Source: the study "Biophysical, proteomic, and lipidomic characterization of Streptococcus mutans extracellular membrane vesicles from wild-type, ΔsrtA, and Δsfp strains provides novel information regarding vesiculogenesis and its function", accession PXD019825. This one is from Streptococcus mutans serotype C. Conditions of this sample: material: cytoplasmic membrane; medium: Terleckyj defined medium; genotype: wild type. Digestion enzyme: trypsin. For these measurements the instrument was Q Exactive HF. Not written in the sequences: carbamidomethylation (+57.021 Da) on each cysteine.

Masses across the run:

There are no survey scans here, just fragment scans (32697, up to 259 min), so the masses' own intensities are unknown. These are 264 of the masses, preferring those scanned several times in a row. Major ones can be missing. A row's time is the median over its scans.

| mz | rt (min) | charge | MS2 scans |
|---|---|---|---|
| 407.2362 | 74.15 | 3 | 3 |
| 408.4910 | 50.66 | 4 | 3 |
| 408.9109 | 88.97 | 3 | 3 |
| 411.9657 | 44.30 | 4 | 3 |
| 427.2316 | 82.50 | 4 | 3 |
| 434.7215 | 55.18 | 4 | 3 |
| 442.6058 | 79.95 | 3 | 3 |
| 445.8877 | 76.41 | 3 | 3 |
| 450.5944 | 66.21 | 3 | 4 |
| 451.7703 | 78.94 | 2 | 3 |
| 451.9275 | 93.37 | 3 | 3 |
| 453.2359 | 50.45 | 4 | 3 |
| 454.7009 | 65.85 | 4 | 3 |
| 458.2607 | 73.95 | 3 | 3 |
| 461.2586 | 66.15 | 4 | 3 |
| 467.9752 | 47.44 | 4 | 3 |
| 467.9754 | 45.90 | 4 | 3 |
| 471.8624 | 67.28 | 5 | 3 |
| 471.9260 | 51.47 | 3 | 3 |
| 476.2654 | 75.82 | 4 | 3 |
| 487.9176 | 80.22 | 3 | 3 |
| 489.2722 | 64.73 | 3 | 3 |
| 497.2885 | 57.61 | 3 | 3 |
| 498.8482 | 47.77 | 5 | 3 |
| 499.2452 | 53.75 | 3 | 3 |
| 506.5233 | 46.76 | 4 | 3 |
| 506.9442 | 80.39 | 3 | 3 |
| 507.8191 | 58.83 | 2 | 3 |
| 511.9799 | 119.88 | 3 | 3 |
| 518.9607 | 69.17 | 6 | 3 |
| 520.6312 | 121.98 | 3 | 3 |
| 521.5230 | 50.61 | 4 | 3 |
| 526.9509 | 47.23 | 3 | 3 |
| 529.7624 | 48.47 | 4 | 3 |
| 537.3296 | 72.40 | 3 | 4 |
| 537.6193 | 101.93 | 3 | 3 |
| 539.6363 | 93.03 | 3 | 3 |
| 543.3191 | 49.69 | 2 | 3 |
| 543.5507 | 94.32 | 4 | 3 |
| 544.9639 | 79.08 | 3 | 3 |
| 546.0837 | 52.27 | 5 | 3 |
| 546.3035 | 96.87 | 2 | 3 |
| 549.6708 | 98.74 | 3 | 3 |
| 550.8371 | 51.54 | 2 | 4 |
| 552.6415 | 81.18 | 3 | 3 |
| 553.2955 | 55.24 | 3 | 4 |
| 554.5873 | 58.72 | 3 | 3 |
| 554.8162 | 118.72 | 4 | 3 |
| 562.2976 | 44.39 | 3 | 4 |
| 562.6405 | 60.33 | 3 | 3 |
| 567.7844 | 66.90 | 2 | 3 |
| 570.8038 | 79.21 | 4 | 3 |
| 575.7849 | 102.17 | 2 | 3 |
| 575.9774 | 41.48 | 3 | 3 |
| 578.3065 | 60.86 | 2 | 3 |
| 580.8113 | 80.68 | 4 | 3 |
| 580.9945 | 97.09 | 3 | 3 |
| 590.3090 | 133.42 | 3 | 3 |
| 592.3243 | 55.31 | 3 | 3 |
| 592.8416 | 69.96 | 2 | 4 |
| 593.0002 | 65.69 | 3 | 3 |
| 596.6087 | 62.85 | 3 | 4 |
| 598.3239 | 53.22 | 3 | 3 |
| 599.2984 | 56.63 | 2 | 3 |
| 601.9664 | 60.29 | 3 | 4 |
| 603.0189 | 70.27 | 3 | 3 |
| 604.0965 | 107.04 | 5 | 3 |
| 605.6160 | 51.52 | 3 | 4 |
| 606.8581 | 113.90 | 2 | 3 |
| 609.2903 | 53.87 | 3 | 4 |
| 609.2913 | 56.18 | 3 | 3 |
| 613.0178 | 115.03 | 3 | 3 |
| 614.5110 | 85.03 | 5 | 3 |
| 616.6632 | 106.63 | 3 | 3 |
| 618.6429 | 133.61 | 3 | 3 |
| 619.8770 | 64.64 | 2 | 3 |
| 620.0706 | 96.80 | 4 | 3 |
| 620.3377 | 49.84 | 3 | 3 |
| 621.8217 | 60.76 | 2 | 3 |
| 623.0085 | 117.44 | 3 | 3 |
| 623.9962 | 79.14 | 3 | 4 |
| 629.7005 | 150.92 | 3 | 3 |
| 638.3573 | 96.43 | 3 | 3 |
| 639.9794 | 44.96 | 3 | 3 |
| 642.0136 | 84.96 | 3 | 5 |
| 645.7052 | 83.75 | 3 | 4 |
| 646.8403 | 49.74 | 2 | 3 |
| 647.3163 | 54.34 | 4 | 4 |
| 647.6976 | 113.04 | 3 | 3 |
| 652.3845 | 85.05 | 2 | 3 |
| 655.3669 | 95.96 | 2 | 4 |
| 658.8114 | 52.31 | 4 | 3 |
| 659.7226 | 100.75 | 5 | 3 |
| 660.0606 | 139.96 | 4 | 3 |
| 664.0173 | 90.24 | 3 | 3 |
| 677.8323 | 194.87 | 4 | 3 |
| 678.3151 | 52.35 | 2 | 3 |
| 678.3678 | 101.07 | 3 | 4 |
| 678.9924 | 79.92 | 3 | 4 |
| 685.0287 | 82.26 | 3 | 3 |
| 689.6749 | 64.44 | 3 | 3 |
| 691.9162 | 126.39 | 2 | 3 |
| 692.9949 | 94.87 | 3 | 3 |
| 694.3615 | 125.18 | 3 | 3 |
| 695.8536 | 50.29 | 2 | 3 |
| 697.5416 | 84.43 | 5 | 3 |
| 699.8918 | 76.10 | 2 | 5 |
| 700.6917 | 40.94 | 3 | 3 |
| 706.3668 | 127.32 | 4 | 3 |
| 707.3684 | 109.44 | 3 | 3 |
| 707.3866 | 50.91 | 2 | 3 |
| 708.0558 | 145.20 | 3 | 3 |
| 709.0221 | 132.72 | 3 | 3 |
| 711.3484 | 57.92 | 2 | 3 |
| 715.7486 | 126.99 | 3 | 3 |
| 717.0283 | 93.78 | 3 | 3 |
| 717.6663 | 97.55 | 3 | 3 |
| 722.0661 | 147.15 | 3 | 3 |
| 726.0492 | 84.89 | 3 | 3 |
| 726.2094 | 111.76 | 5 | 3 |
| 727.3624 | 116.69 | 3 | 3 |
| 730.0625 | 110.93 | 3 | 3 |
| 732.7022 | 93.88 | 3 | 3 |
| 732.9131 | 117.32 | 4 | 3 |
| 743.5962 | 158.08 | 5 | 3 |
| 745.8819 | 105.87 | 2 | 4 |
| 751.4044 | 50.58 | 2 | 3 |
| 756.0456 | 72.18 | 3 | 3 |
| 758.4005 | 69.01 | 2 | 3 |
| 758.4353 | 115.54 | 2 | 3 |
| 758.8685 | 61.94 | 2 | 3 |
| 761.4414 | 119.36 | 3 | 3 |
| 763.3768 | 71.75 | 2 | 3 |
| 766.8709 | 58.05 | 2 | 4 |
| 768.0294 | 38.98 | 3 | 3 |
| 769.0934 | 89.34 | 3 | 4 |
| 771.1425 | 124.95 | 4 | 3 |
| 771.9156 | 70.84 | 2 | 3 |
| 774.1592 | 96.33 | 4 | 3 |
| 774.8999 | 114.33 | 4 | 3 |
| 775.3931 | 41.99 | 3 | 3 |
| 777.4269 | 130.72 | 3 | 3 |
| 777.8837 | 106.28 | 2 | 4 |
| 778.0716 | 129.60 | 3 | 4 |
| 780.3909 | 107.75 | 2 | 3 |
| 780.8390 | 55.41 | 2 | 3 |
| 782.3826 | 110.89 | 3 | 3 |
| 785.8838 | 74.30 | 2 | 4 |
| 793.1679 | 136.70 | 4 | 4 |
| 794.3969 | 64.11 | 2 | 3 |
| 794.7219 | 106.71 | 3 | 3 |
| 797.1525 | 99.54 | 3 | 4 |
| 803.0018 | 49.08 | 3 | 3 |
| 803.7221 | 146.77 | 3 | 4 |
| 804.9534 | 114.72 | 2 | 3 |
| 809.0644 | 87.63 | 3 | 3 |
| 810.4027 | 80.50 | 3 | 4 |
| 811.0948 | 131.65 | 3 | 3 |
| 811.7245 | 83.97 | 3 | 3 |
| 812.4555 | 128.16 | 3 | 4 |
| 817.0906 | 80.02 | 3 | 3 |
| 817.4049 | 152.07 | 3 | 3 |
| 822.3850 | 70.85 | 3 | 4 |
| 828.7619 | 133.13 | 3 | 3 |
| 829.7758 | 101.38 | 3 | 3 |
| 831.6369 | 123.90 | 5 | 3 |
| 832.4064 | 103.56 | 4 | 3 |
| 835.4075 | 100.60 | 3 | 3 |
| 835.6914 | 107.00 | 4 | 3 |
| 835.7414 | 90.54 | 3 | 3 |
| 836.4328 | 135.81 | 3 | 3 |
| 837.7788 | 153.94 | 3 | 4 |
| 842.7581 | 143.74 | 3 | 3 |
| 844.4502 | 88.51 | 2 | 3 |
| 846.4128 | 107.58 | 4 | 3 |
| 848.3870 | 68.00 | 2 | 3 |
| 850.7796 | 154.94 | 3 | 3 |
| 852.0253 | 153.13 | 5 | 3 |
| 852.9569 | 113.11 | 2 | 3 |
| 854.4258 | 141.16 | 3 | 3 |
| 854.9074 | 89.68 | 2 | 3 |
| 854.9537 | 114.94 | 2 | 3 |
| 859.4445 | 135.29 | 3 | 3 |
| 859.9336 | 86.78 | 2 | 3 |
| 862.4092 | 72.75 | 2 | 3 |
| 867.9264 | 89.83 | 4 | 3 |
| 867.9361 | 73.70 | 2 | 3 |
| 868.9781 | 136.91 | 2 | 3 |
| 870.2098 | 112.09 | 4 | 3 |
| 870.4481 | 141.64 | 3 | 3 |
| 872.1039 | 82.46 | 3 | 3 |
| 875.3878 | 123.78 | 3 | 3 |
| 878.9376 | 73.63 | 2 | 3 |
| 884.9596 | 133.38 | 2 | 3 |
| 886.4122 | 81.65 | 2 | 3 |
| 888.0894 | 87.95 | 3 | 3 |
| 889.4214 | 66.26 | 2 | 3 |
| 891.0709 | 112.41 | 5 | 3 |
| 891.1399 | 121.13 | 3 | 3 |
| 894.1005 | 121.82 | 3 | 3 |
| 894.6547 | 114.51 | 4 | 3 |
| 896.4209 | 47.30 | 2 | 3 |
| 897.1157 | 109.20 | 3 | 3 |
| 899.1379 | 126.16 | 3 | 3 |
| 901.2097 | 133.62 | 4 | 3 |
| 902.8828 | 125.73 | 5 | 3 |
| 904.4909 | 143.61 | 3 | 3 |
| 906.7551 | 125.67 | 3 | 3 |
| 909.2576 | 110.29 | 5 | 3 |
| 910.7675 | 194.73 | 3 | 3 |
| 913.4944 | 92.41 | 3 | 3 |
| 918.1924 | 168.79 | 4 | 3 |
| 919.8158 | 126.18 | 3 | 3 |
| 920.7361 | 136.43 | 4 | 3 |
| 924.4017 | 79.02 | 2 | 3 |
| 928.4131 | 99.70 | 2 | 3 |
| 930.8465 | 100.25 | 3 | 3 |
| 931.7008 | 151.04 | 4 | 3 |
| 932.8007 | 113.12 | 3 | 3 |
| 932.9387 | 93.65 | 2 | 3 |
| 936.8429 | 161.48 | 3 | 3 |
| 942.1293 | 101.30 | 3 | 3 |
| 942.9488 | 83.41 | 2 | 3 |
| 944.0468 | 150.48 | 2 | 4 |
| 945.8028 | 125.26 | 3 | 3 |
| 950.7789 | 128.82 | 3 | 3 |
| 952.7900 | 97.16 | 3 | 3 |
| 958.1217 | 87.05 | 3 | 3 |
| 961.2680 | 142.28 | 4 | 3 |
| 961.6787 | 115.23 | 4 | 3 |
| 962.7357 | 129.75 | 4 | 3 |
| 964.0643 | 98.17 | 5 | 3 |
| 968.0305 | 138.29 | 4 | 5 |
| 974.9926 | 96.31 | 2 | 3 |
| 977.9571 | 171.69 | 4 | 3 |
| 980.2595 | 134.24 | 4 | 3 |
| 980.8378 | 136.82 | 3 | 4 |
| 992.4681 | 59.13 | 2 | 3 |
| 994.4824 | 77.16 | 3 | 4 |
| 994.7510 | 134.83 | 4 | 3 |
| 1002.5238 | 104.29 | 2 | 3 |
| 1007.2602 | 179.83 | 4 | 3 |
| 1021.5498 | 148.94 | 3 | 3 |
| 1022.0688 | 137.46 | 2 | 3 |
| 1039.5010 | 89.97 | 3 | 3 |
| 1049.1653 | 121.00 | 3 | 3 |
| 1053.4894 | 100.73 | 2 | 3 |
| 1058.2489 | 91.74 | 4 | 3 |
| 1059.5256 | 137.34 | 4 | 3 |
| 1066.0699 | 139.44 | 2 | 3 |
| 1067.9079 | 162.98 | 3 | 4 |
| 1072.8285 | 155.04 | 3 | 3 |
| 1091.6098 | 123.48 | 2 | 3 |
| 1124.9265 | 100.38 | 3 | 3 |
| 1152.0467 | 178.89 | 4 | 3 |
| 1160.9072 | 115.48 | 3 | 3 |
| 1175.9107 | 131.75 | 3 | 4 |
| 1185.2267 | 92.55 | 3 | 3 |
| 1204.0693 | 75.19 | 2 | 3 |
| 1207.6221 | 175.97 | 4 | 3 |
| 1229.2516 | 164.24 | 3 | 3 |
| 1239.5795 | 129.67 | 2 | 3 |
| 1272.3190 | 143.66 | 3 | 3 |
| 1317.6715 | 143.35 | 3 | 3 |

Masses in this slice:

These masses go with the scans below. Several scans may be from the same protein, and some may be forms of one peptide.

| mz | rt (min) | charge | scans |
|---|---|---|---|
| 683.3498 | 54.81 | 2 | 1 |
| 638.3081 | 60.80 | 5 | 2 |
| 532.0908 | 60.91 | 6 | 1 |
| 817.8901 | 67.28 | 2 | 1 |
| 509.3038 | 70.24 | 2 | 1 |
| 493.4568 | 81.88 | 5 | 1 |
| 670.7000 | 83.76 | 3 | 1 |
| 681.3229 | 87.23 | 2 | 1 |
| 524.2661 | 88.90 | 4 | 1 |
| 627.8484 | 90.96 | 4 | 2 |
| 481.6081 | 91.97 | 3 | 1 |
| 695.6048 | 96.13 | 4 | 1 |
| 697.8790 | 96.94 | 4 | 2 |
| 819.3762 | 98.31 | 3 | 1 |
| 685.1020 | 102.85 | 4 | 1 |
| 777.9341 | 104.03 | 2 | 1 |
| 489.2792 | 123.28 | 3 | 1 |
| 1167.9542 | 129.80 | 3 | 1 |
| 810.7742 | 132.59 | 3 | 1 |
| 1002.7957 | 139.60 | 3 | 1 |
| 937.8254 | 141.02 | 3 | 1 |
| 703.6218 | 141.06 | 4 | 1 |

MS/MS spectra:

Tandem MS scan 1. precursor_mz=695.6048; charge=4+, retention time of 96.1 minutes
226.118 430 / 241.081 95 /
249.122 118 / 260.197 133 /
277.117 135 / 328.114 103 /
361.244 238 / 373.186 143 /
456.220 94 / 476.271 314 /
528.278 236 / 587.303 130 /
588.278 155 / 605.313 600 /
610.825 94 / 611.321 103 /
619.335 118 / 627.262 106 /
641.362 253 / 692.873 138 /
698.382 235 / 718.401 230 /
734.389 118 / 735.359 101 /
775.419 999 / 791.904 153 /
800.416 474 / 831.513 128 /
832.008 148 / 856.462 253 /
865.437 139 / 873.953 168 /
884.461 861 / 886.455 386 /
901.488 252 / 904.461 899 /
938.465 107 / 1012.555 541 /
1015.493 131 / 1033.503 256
Sequences that fit:
1. LREELGWKPQFTNFEEGLEDTIK (0.99)
Protein: dTDP-glucose 4,6-dehydratase (rmlB, P95780)
Matched peaks: int PQ 226.118, int FT 249.122, y(2) 260.197, int FE 277.117, y(3) 361.244, int PQF 373.186, y(4) 476.271, b(4) 528.278, y(5)-H2O 587.303, int PQFTN 588.278, y(5) 605.313, b(10)-NH3²⁺ 610.825, b(10)-NH3²⁺ M+1 611.321, b(10)²⁺ 619.335, b(5) 641.362, b(11)²⁺ 692.873, b(6) 698.382, y(6) 718.401, b(12)-H2O²⁺ 734.389, y(7) 775.419, b(13)-NH3²⁺ 791.904, b(13)²⁺ 800.416, a(7) 856.462, b(14)-NH3²⁺ 865.437, b(14)²⁺ 873.953, b(7) 884.461, y(8)-H2O 886.455, y(8) 904.461, b(15)²⁺ 938.465, b(8) 1012.555, y(9)-H2O 1015.493, y(9) 1033.503

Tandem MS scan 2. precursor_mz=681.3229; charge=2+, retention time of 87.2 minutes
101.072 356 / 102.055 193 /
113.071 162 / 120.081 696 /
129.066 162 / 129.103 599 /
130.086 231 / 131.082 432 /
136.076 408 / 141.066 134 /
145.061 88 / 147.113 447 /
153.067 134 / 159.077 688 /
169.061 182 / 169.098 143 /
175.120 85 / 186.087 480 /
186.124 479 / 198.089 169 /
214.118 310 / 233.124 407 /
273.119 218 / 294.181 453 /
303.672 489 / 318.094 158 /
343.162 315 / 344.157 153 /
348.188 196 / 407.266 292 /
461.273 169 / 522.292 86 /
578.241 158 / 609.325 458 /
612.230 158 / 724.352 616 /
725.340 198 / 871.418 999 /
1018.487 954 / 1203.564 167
Sequences that fit:
1. ASGQFFDSDLFK (0.99)
Protein: 16S rRNA (cytosine(967)-C(5))-methyltransferase (rsmB, A0AAX1K0Y0)
Matched peaks: imm. Q 101.072, imm. F 120.081, y(1)-H2O 129.103, y(1)-NH3 130.086, a(2) 131.082, b(2)-H2O 141.066, int SG 145.061, y(1) 147.113, b(2) 159.077, int GQ 186.087, b(3)-H2O 198.089, int SGQ 273.119, y(2) 294.181, int DSD 318.094, b(4) 344.157, y(3) 407.266, y(4) 522.292, y(5) 609.325, y(6) 724.352, y(7) 871.418, y(8) 1018.487, y(10) 1203.564

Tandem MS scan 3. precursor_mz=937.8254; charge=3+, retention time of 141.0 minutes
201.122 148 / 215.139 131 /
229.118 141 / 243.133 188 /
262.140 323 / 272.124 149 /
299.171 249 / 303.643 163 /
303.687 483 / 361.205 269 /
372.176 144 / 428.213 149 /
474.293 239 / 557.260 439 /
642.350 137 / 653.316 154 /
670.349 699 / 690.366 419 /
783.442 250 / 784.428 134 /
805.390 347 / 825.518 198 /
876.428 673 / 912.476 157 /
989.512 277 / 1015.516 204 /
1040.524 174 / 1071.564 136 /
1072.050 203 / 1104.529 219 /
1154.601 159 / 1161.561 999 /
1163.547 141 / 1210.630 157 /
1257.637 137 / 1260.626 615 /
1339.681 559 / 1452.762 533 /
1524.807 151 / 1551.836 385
Sequences that fit:
1. ANLEEILGDRVELVVGDIADSELVDK (0.99)
Protein: dTDP-glucose 4,6-dehydratase (rmlB, P95780)
Matched peaks: int VE-CO 201.122, int LE-CO 215.139, int VE 229.118, int LE 243.133, y(2) 262.140, int VGD 272.124, b(3) 299.171, y(3) 361.205, int LEE 372.176, b(4) 428.213, y(4) 474.293, b(5) 557.260, b(6)-NH3 653.316, y(6) 690.366, y(7) 805.390, y(8) 876.428, y(9) 989.512, y(20)²⁺ 1071.564, y(10) 1104.529, y(11) 1161.561, b(11) 1210.630, y(12) 1260.626, b(12) 1339.681, b(13) 1452.762, b(14) 1551.836

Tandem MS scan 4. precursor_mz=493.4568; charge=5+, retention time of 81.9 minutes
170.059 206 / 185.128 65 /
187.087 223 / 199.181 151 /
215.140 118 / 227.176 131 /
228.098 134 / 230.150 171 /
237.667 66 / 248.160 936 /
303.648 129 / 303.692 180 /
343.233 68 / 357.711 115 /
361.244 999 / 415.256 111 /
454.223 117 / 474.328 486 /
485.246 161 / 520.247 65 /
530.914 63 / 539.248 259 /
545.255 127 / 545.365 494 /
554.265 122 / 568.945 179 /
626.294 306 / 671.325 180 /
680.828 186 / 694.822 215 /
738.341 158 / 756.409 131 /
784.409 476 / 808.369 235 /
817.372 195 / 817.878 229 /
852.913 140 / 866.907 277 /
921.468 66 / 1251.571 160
Sequences that fit:
1. NVRDWIHTNDHSTGVWAILTK (0.99)
Protein: dTDP-glucose 4,6-dehydratase (rmlB, P95780)
Matched peaks: int AI 185.128, int IL-CO 199.181, int LT 215.140, int IL 227.176, y(2)-H2O 230.150, y(4)²⁺ 237.667, y(2) 248.160, y(3)-H2O 343.233, y(6)-NH3²⁺ 357.711, y(3) 361.244, y(4) 474.328, b(4) 485.246, b(14)³⁺ 545.255, y(5) 545.365, b(10)²⁺ 626.294, b(5) 671.325, b(11)²⁺ 694.822, b(12)²⁺ 738.341, a(6) 756.409, b(6) 784.409, b(14)-H2O²⁺ 808.369, b(14)²⁺ 817.372, b(14)²⁺ M+1 817.878, b(15)²⁺ 866.907, b(7) 921.468, b(10) 1251.571

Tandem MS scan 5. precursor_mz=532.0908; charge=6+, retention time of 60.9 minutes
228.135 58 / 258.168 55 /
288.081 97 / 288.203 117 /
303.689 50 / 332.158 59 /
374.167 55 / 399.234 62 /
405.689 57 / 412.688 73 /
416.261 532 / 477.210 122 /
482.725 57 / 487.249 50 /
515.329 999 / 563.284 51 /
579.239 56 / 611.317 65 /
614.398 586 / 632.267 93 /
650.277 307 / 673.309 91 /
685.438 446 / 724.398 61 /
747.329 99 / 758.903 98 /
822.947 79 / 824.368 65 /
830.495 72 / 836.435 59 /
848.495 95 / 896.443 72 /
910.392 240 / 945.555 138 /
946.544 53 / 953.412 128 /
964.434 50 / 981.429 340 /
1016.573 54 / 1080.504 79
Sequences that fit:
1. FHHVSTDEVYGDLPLREDLPGHGEGPGEK (0.90)
Protein: dTDP-glucose 4,6-dehydratase (rmlB, P95780)
Matched peaks: y(8)²⁺ 405.689, b(7)²⁺ 412.688, b(8)²⁺ 477.210, y(10)²⁺ 482.725, y(5) 487.249, y(16)³⁺ 563.284, y(7) 673.309, b(7) 824.368, b(8) 953.412, y(10) 964.434

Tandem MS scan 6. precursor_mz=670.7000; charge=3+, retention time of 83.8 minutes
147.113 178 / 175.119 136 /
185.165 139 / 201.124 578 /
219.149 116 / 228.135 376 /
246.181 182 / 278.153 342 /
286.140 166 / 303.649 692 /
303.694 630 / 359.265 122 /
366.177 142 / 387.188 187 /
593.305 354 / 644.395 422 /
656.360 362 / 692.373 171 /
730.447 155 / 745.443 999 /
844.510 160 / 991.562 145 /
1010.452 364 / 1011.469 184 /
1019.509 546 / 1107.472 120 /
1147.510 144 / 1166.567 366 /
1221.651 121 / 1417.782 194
Sequences that fit:
1. VQVEHPVTEFVTGIDIVK (0.99)
Protein: Biotin carboxylase (accC, Q8DSN9)
Matched peaks: y(1) 147.113, int VT 201.124, b(2) 228.135, y(2) 246.181, int GID 286.140, y(3) 359.265, int VEH 366.177, int TGID 387.188, b(5) 593.305, y(6) 644.395, y(7) 745.443, y(8) 844.510, b(9) 1019.509, b(10) 1166.567, y(11) 1221.651, y(13) 1417.782

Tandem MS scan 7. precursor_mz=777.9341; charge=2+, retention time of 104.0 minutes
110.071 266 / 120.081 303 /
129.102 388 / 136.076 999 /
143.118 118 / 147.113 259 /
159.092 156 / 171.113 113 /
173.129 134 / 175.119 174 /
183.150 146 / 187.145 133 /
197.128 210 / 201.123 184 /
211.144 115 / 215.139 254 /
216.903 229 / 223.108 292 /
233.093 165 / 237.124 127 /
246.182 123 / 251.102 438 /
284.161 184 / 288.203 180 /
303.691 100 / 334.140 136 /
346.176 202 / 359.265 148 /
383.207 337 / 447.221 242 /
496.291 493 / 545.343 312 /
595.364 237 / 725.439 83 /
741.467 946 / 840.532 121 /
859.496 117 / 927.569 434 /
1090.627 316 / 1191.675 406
Sequences that fit:
1. YSITYSVPVWLVK (0.99)
Protein: 16S rRNA (cytosine(967)-C(5))-methyltransferase (rsmB, A0AAX1K0Y0)
Matched peaks: y(1)-H2O 129.102, imm. Y 136.076, y(1) 147.113, imm. W 159.092, int SI-CO 173.129, int IT-CO 187.145, int VP 197.128, int SI 201.123, int IT 215.139, a(2) 223.108, b(2)-H2O 233.093, y(2) 246.182, b(2) 251.102, int SVP 284.161, b(3)-H2O 346.176, y(3) 359.265, int PVW 383.207, b(4)-H2O 447.221, int PVWL 496.291, y(4) 545.343, y(6) 741.467, y(7) 840.532, y(8) 927.569, y(9) 1090.627, y(10) 1191.675

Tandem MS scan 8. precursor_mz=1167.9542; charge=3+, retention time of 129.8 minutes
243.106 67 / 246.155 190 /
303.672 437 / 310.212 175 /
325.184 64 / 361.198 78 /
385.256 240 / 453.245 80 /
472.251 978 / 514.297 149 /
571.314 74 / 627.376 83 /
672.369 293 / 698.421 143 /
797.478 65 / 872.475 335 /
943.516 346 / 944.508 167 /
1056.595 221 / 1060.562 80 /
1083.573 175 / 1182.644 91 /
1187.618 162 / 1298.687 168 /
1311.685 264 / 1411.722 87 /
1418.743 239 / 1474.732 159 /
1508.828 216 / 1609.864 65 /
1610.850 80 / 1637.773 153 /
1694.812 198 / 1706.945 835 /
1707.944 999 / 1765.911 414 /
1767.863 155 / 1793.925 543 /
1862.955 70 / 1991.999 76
Sequences that fit:
1. ANASLLDRIEVEYYGVPTPLNQLASITVPEAR picked at isotope +2 (0.99)
Protein: Ribosome-recycling factor (frr, Q8DSY2)
Matched peaks: int NQ 243.106, y(2) 246.155, int PLN 325.184, int PLNQ 453.245, y(4) 472.251, y(5) 571.314, y(6) 672.369, y(8) 872.475, y(9) 943.516, y(10) 1056.595, b(10) 1083.573, b(11) 1182.644, y(12) 1298.687, b(12) 1311.685, b(13) 1474.732, y(14) 1508.828, y(15) 1609.864, b(15) 1694.812, y(16) 1706.945, y(16) M+1 1707.944, a(16) 1765.911, b(16) 1793.925, b(18) 1991.999

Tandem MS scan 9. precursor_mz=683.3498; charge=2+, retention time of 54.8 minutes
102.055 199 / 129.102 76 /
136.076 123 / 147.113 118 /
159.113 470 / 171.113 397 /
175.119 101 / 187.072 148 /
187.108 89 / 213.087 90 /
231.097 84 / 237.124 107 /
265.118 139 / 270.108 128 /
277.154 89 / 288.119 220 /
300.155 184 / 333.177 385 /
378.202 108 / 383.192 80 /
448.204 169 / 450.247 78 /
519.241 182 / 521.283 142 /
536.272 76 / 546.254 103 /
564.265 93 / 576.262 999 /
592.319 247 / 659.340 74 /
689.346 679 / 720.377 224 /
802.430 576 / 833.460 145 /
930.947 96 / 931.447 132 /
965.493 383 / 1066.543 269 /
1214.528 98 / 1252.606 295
Sequences that fit:
1. IGETYLIGADGEK (0.99)
Protein: dTDP-glucose 4,6-dehydratase (rmlB, P95780)
Matched peaks: imm. E 102.055, y(1)-H2O 129.102, imm. Y 136.076, y(1) 147.113, b(2) 171.113, int GE 187.072, int ET-H2O 213.087, int ET 231.097, int TY-CO 237.124, int TY 265.118, int GET-H2O 270.108, int YL 277.154, int GET 288.119, b(3) 300.155, y(3) 333.177, int TYL 378.202, b(4)-H2O 383.192, y(4) 448.204, y(5) 519.241, a(5) 536.272, b(5)-H2O 546.254, b(5) 564.265, y(6) 576.262, b(6)-H2O 659.340, y(7) 689.346, y(8) 802.430, y(9) 965.493, y(10) 1066.543, y(12) 1252.606

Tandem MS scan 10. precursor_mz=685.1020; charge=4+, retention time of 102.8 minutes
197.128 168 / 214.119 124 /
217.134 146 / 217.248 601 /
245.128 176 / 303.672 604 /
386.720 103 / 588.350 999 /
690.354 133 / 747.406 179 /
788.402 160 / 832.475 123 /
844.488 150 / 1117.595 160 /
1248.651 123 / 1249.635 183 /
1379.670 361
Sequences that fit:
1. KQFALPFESNPVMMCINNDLLKK (0.90)
Protein: Extracellular solute-binding protein (IGS65_008825, A0AAX1K1Z1)
Matched peaks: int PV 197.128, int PF-CO 217.134, int PF 245.128, b(5) 588.350, y(11)²⁺ 690.354, y(13)²⁺ 788.402, b(7) 832.475, y(7) 844.488, y(9) 1117.595, y(10) 1248.651, y(11) 1379.670

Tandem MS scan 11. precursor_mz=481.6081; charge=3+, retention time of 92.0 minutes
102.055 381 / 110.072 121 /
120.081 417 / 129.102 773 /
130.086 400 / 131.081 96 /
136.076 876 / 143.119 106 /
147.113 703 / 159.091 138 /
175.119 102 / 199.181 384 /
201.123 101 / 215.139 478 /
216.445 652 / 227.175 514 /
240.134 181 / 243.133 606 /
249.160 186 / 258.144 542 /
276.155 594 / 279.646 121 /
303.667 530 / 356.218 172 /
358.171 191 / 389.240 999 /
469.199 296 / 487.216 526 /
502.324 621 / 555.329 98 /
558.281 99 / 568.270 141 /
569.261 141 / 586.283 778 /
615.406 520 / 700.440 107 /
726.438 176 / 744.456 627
Sequences that fit:
1. NN[+0.9840]KEVLELILEK (0.55)
2. N[+0.9840]NKEVLELILEK (0.45)
Same sequence; the site is what is uncertain.
Protein: dTDP-glucose 4,6-dehydratase (rmlB, P95780)
Matched peaks under the best match: imm. E 102.055, y(1)-H2O 129.102, y(1)-NH3 130.086, y(1) 147.113, int LI-CO 199.181, int LE-CO 215.139, int LI 227.175, int LE 243.133, y(2)-H2O 258.144, y(2) 276.155, int LEL 356.218, b(3) 358.171, y(3) 389.240, b(4)-H2O 469.199, b(4) 487.216, y(4) 502.324, b(5)-H2O 568.270, b(5)-NH3 569.261, b(5) 586.283, y(5) 615.406, y(6)-H2O 726.438, y(6) 744.456

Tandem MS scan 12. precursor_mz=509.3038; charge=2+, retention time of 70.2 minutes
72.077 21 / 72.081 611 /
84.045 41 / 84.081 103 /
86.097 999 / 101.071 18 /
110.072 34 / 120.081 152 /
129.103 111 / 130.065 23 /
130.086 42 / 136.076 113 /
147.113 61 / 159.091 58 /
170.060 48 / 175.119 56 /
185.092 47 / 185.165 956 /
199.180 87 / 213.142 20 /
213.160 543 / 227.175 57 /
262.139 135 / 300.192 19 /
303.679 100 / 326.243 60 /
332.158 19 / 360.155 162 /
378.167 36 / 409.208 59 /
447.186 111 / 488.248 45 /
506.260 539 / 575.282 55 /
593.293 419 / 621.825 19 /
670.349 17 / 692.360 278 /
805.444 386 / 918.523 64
Sequences that fit:
1. VLLVSPFDK (0.99)
Protein: Ribosome-recycling factor (frr, Q8DSY2)
Matched peaks: imm. V 72.081, imm. K-NH3 84.081, imm. L/I 86.097, imm. F 120.081, y(1)-H2O 129.103, y(1)-NH3 130.086, y(1) 147.113, int SP 185.092, a(2) 185.165, int LL-CO 199.180, b(2) 213.160, int LL 227.175, y(2) 262.139, int LVS 300.192, b(3) 326.243, int SPF 332.158, int PFD 360.155, y(3) 409.208, int SPFD 447.186, y(4)-H2O 488.248, y(4) 506.260, y(5)-H2O 575.282, y(5) 593.293, y(6) 692.360, y(7) 805.444, y(8) 918.523

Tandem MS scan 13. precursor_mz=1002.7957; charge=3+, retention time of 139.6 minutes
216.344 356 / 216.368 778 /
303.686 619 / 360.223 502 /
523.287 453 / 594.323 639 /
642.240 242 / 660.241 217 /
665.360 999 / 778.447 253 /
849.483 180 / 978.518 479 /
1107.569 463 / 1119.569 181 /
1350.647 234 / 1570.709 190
Sequences that fit:
1. DTDGDGVIDQYGSLGYGWEEALAAYNVK (0.90)
Protein: Extracellular solute-binding protein (IGS65_008825, A0AAX1K1Z1)
Matched peaks: y(3) 360.223, y(4) 523.287, y(5) 594.323, b(7)-H2O 642.240, b(7) 660.241, y(6) 665.360, y(7) 778.447, y(8) 849.483, y(9) 978.518, y(10) 1107.569, y(12) 1350.647

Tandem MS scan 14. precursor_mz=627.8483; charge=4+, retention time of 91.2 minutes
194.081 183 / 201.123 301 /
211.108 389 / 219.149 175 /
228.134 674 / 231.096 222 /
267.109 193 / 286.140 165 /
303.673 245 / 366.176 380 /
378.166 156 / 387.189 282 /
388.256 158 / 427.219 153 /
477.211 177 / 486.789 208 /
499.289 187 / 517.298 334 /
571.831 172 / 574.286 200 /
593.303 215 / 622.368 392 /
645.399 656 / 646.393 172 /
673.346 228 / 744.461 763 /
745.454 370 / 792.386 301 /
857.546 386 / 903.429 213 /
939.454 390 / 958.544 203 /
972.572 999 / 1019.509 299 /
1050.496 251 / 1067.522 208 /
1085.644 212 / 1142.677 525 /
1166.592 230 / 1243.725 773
Relative to scan 6, this peptide measures about 498.29 Da heavier. Shared peaks include that scan's b(2), b(5), b(9) and b(10). Shifted by that mass: scan 6's y(1) to 645.399 (y(5) here), y(2) to 744.461 (y(6) here), y(3) to 857.546 (y(7) here), y(6) to 1142.677 (y(10) here), y(7) to 1243.725 (y(11) here).
Sequences that fit:
1. VQVEHPVTEFVTGIDIVKEQIK (0.99)
Protein: Biotin carboxylase (accC, Q8DSN9)
Matched peaks: int VT 201.123, b(2)-NH3 211.108, b(2) 228.134, int TE 231.096, int EH 267.109, int GID 286.140, int VEH 366.176, int TEF 378.166, int TGID 387.189, y(3) 388.256, int PVTE 427.219, y(8)²⁺ 486.789, y(4)-H2O 499.289, y(4) 517.298, int PVTEF 574.286, b(5) 593.303, y(11)²⁺ 622.368, y(5) 645.399, y(6) 744.461, y(7) 857.546, y(17)²⁺ 958.544, y(8) 972.572, b(9) 1019.509, y(10) 1142.677, b(10) 1166.592, y(11) 1243.725

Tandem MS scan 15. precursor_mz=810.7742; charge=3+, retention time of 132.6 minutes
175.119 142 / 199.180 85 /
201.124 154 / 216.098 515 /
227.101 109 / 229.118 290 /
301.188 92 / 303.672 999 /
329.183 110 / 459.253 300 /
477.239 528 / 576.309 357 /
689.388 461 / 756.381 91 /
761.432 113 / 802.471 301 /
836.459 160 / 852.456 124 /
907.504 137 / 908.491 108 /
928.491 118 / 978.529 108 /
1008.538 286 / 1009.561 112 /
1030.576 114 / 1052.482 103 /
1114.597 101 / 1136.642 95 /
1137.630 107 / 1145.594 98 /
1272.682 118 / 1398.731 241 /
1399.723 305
Sequences that fit:
1. SGALFVLTEIFDKTAYSNIALR picked at isotope +1 (0.90)
Protein: 16S rRNA (cytosine(967)-C(5))-methyltransferase (rsmB, A0AAX1K0Y0)
Matched peaks: y(1) 175.119, b(3) 216.098, a(4) 301.188, b(4) 329.183, y(7) 836.459, y(8) 907.504, y(9) 1008.538, y(10) 1136.642, y(12) 1398.731, y(12) M+1 1399.723

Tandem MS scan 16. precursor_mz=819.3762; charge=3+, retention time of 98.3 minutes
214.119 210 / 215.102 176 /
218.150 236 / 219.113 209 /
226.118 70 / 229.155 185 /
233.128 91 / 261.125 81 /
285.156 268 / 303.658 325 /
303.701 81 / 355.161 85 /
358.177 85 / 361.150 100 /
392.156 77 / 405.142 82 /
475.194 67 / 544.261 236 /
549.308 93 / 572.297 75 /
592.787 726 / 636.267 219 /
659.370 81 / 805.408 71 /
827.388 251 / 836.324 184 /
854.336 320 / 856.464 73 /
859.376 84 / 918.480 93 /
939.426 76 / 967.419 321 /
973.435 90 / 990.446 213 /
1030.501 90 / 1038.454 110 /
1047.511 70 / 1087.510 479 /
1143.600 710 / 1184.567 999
Sequences that fit:
1. VDSAMYNNYTIPPYYDSMIAK (0.90)
Protein: Biotin carboxylase (accC, Q8DSN9)
Matched peaks: b(2) 215.102, y(2) 218.150, int PY-CO 233.128, int PY 261.125, b(4)-H2O 355.161, int PPY 358.177, int YNN 392.156, int DSAM 405.142, y(9)²⁺ 544.261, y(5) 549.308, y(10)²⁺ 592.787, int PPYYD 636.267, y(7) 827.388, y(8)-NH3 973.435, y(8) 990.446, y(9) 1087.510, y(10) 1184.567

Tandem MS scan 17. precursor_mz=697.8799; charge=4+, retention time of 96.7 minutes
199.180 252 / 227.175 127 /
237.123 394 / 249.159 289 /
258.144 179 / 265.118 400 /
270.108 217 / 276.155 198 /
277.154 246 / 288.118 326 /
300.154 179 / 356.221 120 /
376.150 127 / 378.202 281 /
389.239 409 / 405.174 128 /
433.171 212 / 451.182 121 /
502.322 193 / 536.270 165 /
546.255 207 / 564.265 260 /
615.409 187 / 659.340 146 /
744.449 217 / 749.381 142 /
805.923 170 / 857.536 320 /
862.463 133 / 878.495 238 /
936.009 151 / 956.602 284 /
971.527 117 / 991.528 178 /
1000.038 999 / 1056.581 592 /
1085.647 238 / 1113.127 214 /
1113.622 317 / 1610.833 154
Sequences that fit:
1. IGETYLIGADGEKNNKEVLELILEK (0.99)
Protein: dTDP-glucose 4,6-dehydratase (rmlB, P95780)
Matched peaks: int LI-CO 199.180, int LI 227.175, int TY-CO 237.123, int YL-CO 249.159, y(2)-H2O 258.144, int TY 265.118, int GET-H2O 270.108, y(2) 276.155, int YL 277.154, int GET 288.118, b(3) 300.154, int TYL 378.202, y(3) 389.239, int GETY 451.182, y(4) 502.322, a(5) 536.270, b(5)-H2O 546.255, b(5) 564.265, y(5) 615.409, b(6)-H2O 659.340, y(6) 744.449, y(7) 857.536, y(15)²⁺ 878.495, y(16)²⁺ 936.009, y(8) 956.602, y(17)²⁺ 971.527, y(18)-NH3²⁺ 991.528, y(18)²⁺ 1000.038, y(19)²⁺ 1056.581, y(9) 1085.647, y(20)²⁺ 1113.127, y(20)²⁺ M+1 1113.622

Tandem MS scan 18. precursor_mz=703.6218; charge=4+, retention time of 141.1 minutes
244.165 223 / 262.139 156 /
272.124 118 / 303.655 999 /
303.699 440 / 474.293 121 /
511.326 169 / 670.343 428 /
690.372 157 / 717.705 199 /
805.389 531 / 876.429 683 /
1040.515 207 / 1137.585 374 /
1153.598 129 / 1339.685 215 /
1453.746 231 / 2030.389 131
Same neutral mass as scan 3, in a different charge state and at about the same time. The peaks in common include scan 3's b(12), y(2), y(4), y(6), y(7) and y(8).
Sequences that fit:
1. ANLEEILGDRVELVVGDIADSELVDK (0.90)
Protein: dTDP-glucose 4,6-dehydratase (rmlB, P95780)
Matched peaks: y(2) 262.139, int VGD 272.124, y(4) 474.293, b(6) 670.343, y(6) 690.372, y(7) 805.389, y(8) 876.429, b(12) 1339.685

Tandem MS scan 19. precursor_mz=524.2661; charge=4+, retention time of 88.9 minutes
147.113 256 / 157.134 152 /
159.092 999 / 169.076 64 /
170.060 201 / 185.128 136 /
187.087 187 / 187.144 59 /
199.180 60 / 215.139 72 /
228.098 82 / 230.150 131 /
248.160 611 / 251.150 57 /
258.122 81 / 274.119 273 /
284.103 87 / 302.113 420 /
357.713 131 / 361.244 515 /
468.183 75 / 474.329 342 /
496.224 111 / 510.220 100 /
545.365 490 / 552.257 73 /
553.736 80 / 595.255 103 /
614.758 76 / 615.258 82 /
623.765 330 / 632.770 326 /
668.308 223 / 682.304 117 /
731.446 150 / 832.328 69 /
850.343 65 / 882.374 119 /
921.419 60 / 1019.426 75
Against scan 4, this peptide measures about 369.21 Da lighter. Shared peaks include scan 4's y(2), y(3), y(4) and y(5). Shifted by that mass, divided by the ion's charge: scan 4's b(5) to 302.113 (b(2) here), b(7) to 552.257 (b(4) here), b(10) to 882.374 (b(7) here), b(11)²⁺ to 510.220 (b(8)²⁺ here), b(12)²⁺ to 553.736 (b(9)²⁺ here).
Sequences that fit:
1. DWIHTNDHSTGVWAILTK (0.99)
Protein: dTDP-glucose 4,6-dehydratase (rmlB, P95780)
Matched peaks: y(1) 147.113, int AI-CO 157.134, imm. W 159.092, int AI 185.128, int LT-CO 187.144, int LT 215.139, y(2)-H2O 230.150, y(2) 248.160, int IH 251.150, int WA 258.122, a(2) 274.119, b(2)-H2O 284.103, b(2) 302.113, y(6)-NH3²⁺ 357.713, y(3) 361.244, int HTND 468.183, y(4) 474.329, b(8)²⁺ 510.220, y(5) 545.365, b(4) 552.257, b(9)²⁺ 553.736, b(10)-H2O²⁺ 595.255, b(11)-H2O²⁺ 623.765, b(11)²⁺ 632.770, b(12)²⁺ 682.304, y(6) 731.446, b(7) 882.374, b(8) 1019.426

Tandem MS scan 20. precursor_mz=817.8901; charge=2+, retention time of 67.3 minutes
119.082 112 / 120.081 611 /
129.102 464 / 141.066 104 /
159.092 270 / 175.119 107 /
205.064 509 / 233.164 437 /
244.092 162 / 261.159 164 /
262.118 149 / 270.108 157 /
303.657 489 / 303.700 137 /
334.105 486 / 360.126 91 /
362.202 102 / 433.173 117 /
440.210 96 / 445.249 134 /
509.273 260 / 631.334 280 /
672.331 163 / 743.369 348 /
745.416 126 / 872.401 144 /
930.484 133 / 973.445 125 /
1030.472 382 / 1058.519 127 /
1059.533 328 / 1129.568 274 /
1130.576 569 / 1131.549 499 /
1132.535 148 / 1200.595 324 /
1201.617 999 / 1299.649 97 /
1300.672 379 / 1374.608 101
Sequences that fit:
1. LFNETGTEAYFNTK (0.99)
Protein: Extracellular solute-binding protein (IGS65_008825, A0AAX1K1Z1)
Matched peaks: imm. F 120.081, y(1)-H2O 129.102, a(2) 233.164, b(2) 261.159, y(3) 362.202, y(4) 509.273, y(5) 672.331, y(6) 743.369, y(7) 872.401, y(8) 973.445, y(9) 1030.472, y(10) 1131.549, y(12) 1374.608
Likely interfering peptide: M[+15.9949]GEVAAENAIWGNVR, 2+, precursor 816.89. Ions: y(1) 175.119, b(2) 205.064, b(3) 334.105, b(4) 433.173, y(4) 445.249, y(10) 1129.568

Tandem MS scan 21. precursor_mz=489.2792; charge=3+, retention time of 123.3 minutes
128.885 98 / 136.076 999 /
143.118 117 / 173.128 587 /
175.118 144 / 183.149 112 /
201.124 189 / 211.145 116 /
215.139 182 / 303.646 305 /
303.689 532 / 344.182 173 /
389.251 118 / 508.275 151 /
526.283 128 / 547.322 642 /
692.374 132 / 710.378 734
Sequences that fit:
1. SLLTELVYGTLTR (0.99)
Protein: 16S rRNA (cytosine(967)-C(5))-methyltransferase (rsmB, A0AAX1K0Y0)
Matched peaks: imm. Y 136.076, a(2) 173.128, y(1) 175.118, b(2) 201.124, int LT 215.139, int LTE 344.182, y(3) 389.251, y(9)²⁺ 526.283, y(5) 547.322, y(6)-H2O 692.374, y(6) 710.378

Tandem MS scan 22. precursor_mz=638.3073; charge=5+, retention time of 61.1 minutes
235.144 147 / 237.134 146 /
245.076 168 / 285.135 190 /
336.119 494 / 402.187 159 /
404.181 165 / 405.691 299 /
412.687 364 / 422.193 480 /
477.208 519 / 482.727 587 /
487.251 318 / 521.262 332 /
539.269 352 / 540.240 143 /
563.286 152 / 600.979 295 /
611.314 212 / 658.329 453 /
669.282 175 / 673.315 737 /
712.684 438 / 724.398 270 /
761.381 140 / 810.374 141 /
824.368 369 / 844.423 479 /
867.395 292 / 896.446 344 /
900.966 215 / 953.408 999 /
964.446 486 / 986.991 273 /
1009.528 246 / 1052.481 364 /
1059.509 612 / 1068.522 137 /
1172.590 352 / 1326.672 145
Same neutral mass as scan 5, at another charge and at about the same time. Recurring here: scan 5's b(8), b(8)²⁺, y(5), y(7), y(8)²⁺, y(10), y(10)²⁺ and y(16)³⁺.
Sequences that fit:
1. FHHVSTDEVYGDLPLREDLPGHGEGPGEK (0.99)
Protein: dTDP-glucose 4,6-dehydratase (rmlB, P95780)
Matched peaks: int HV 237.134, int DE 245.076, b(2) 285.135, int YGD 336.119, b(3)-H2O 404.181, y(8)²⁺ 405.691, b(7)²⁺ 412.687, b(3) 422.193, b(8)²⁺ 477.208, y(10)²⁺ 482.727, y(5) 487.251, b(4) 521.262, y(11)²⁺ 539.269, y(16)³⁺ 563.286, y(17)³⁺ 600.979, int PLRED 611.314, y(19)³⁺ 658.329, y(7) 673.315, y(20)³⁺ 712.684, int PLREDL 724.398, y(8) 810.374, b(7) 824.368, y(16)²⁺ 844.423, y(9) 867.395, y(17)²⁺ 900.966, b(8) 953.408, y(10) 964.446, y(19)²⁺ 986.991, b(9) 1052.481, y(20)²⁺ 1068.522

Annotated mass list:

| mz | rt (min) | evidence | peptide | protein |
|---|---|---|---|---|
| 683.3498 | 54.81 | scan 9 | IGETYLIGADGEK | rmlB |
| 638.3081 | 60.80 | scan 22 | FHHVSTDEVYGDLPLREDLPGHGEGPGEK | rmlB |
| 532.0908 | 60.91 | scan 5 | FHHVSTDEVYGDLPLREDLPGHGEGPGEK | rmlB |
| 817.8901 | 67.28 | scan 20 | LFNETGTEAYFNTK | Extracellular solute-binding protein (A0AAX1K1Z1) |
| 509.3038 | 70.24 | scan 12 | VLLVSPFDK | frr |
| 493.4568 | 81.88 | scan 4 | NVRDWIHTNDHSTGVWAILTK | rmlB |
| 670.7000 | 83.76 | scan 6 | VQVEHPVTEFVTGIDIVK | accC |
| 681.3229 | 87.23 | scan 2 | ASGQFFDSDLFK | rsmB |
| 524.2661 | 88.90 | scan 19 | DWIHTNDHSTGVWAILTK | rmlB |
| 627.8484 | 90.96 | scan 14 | VQVEHPVTEFVTGIDIVKEQIK | accC |
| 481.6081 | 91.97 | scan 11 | NN[+0.9840]KEVLELILEK (site uncertain) | rmlB |
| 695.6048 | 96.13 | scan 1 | LREELGWKPQFTNFEEGLEDTIK | rmlB |
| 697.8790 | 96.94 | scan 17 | IGETYLIGADGEKNNKEVLELILEK | rmlB |
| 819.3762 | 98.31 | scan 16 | VDSAMYNNYTIPPYYDSMIAK | accC |
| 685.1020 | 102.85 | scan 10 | KQFALPFESNPVMMCINNDLLKK | Extracellular solute-binding protein (A0AAX1K1Z1) |
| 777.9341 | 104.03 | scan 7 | YSITYSVPVWLVK | rsmB |
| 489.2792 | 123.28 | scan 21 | SLLTELVYGTLTR | rsmB |
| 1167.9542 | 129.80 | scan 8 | ANASLLDRIEVEYYGVPTPLNQLASITVPEAR picked at isotope +2 | frr |
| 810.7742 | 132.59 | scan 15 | SGALFVLTEIFDKTAYSNIALR picked at isotope +1 | rsmB |
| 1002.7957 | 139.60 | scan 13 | DTDGDGVIDQYGSLGYGWEEALAAYNVK | Extracellular solute-binding protein (A0AAX1K1Z1) |
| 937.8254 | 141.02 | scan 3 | ANLEEILGDRVELVVGDIADSELVDK | rmlB |
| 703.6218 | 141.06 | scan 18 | ANLEEILGDRVELVVGDIADSELVDK | rmlB |

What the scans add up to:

- Scans 1, 3, 4, 5, 9, 11, 17, 18, 19 and 22: 8 peptides of dTDP-glucose 4,6-dehydratase (rmlB, P95780). These scans cover residues 46-71, 120-148, 223-243, 246-270 and 298-320 of its 348 residues.
- Scans 2, 7, 15 and 21: 4 peptides of 16S rRNA (cytosine(967)-C(5))-methyltransferase (rsmB, A0AAX1K0Y0). These scans cover residues 13-34, 48-60, 148-160 and 216-227 of its 440 residues.
- Scans 6, 14 and 16: 3 peptides of Biotin carboxylase (accC, Q8DSN9). These scans cover residues 294-315 and 370-390 of its 456 residues.
- Scans 8 and 12: 2 peptides of Ribosome-recycling factor (frr, Q8DSY2). These scans cover residues 32-72 of its 185 residues.
- Scans 10, 13 and 20: 3 peptides of Extracellular solute-binding protein (IGS65_008825, A0AAX1K1Z1). These scans cover residues 147-169 and 194-235 of its 435 residues.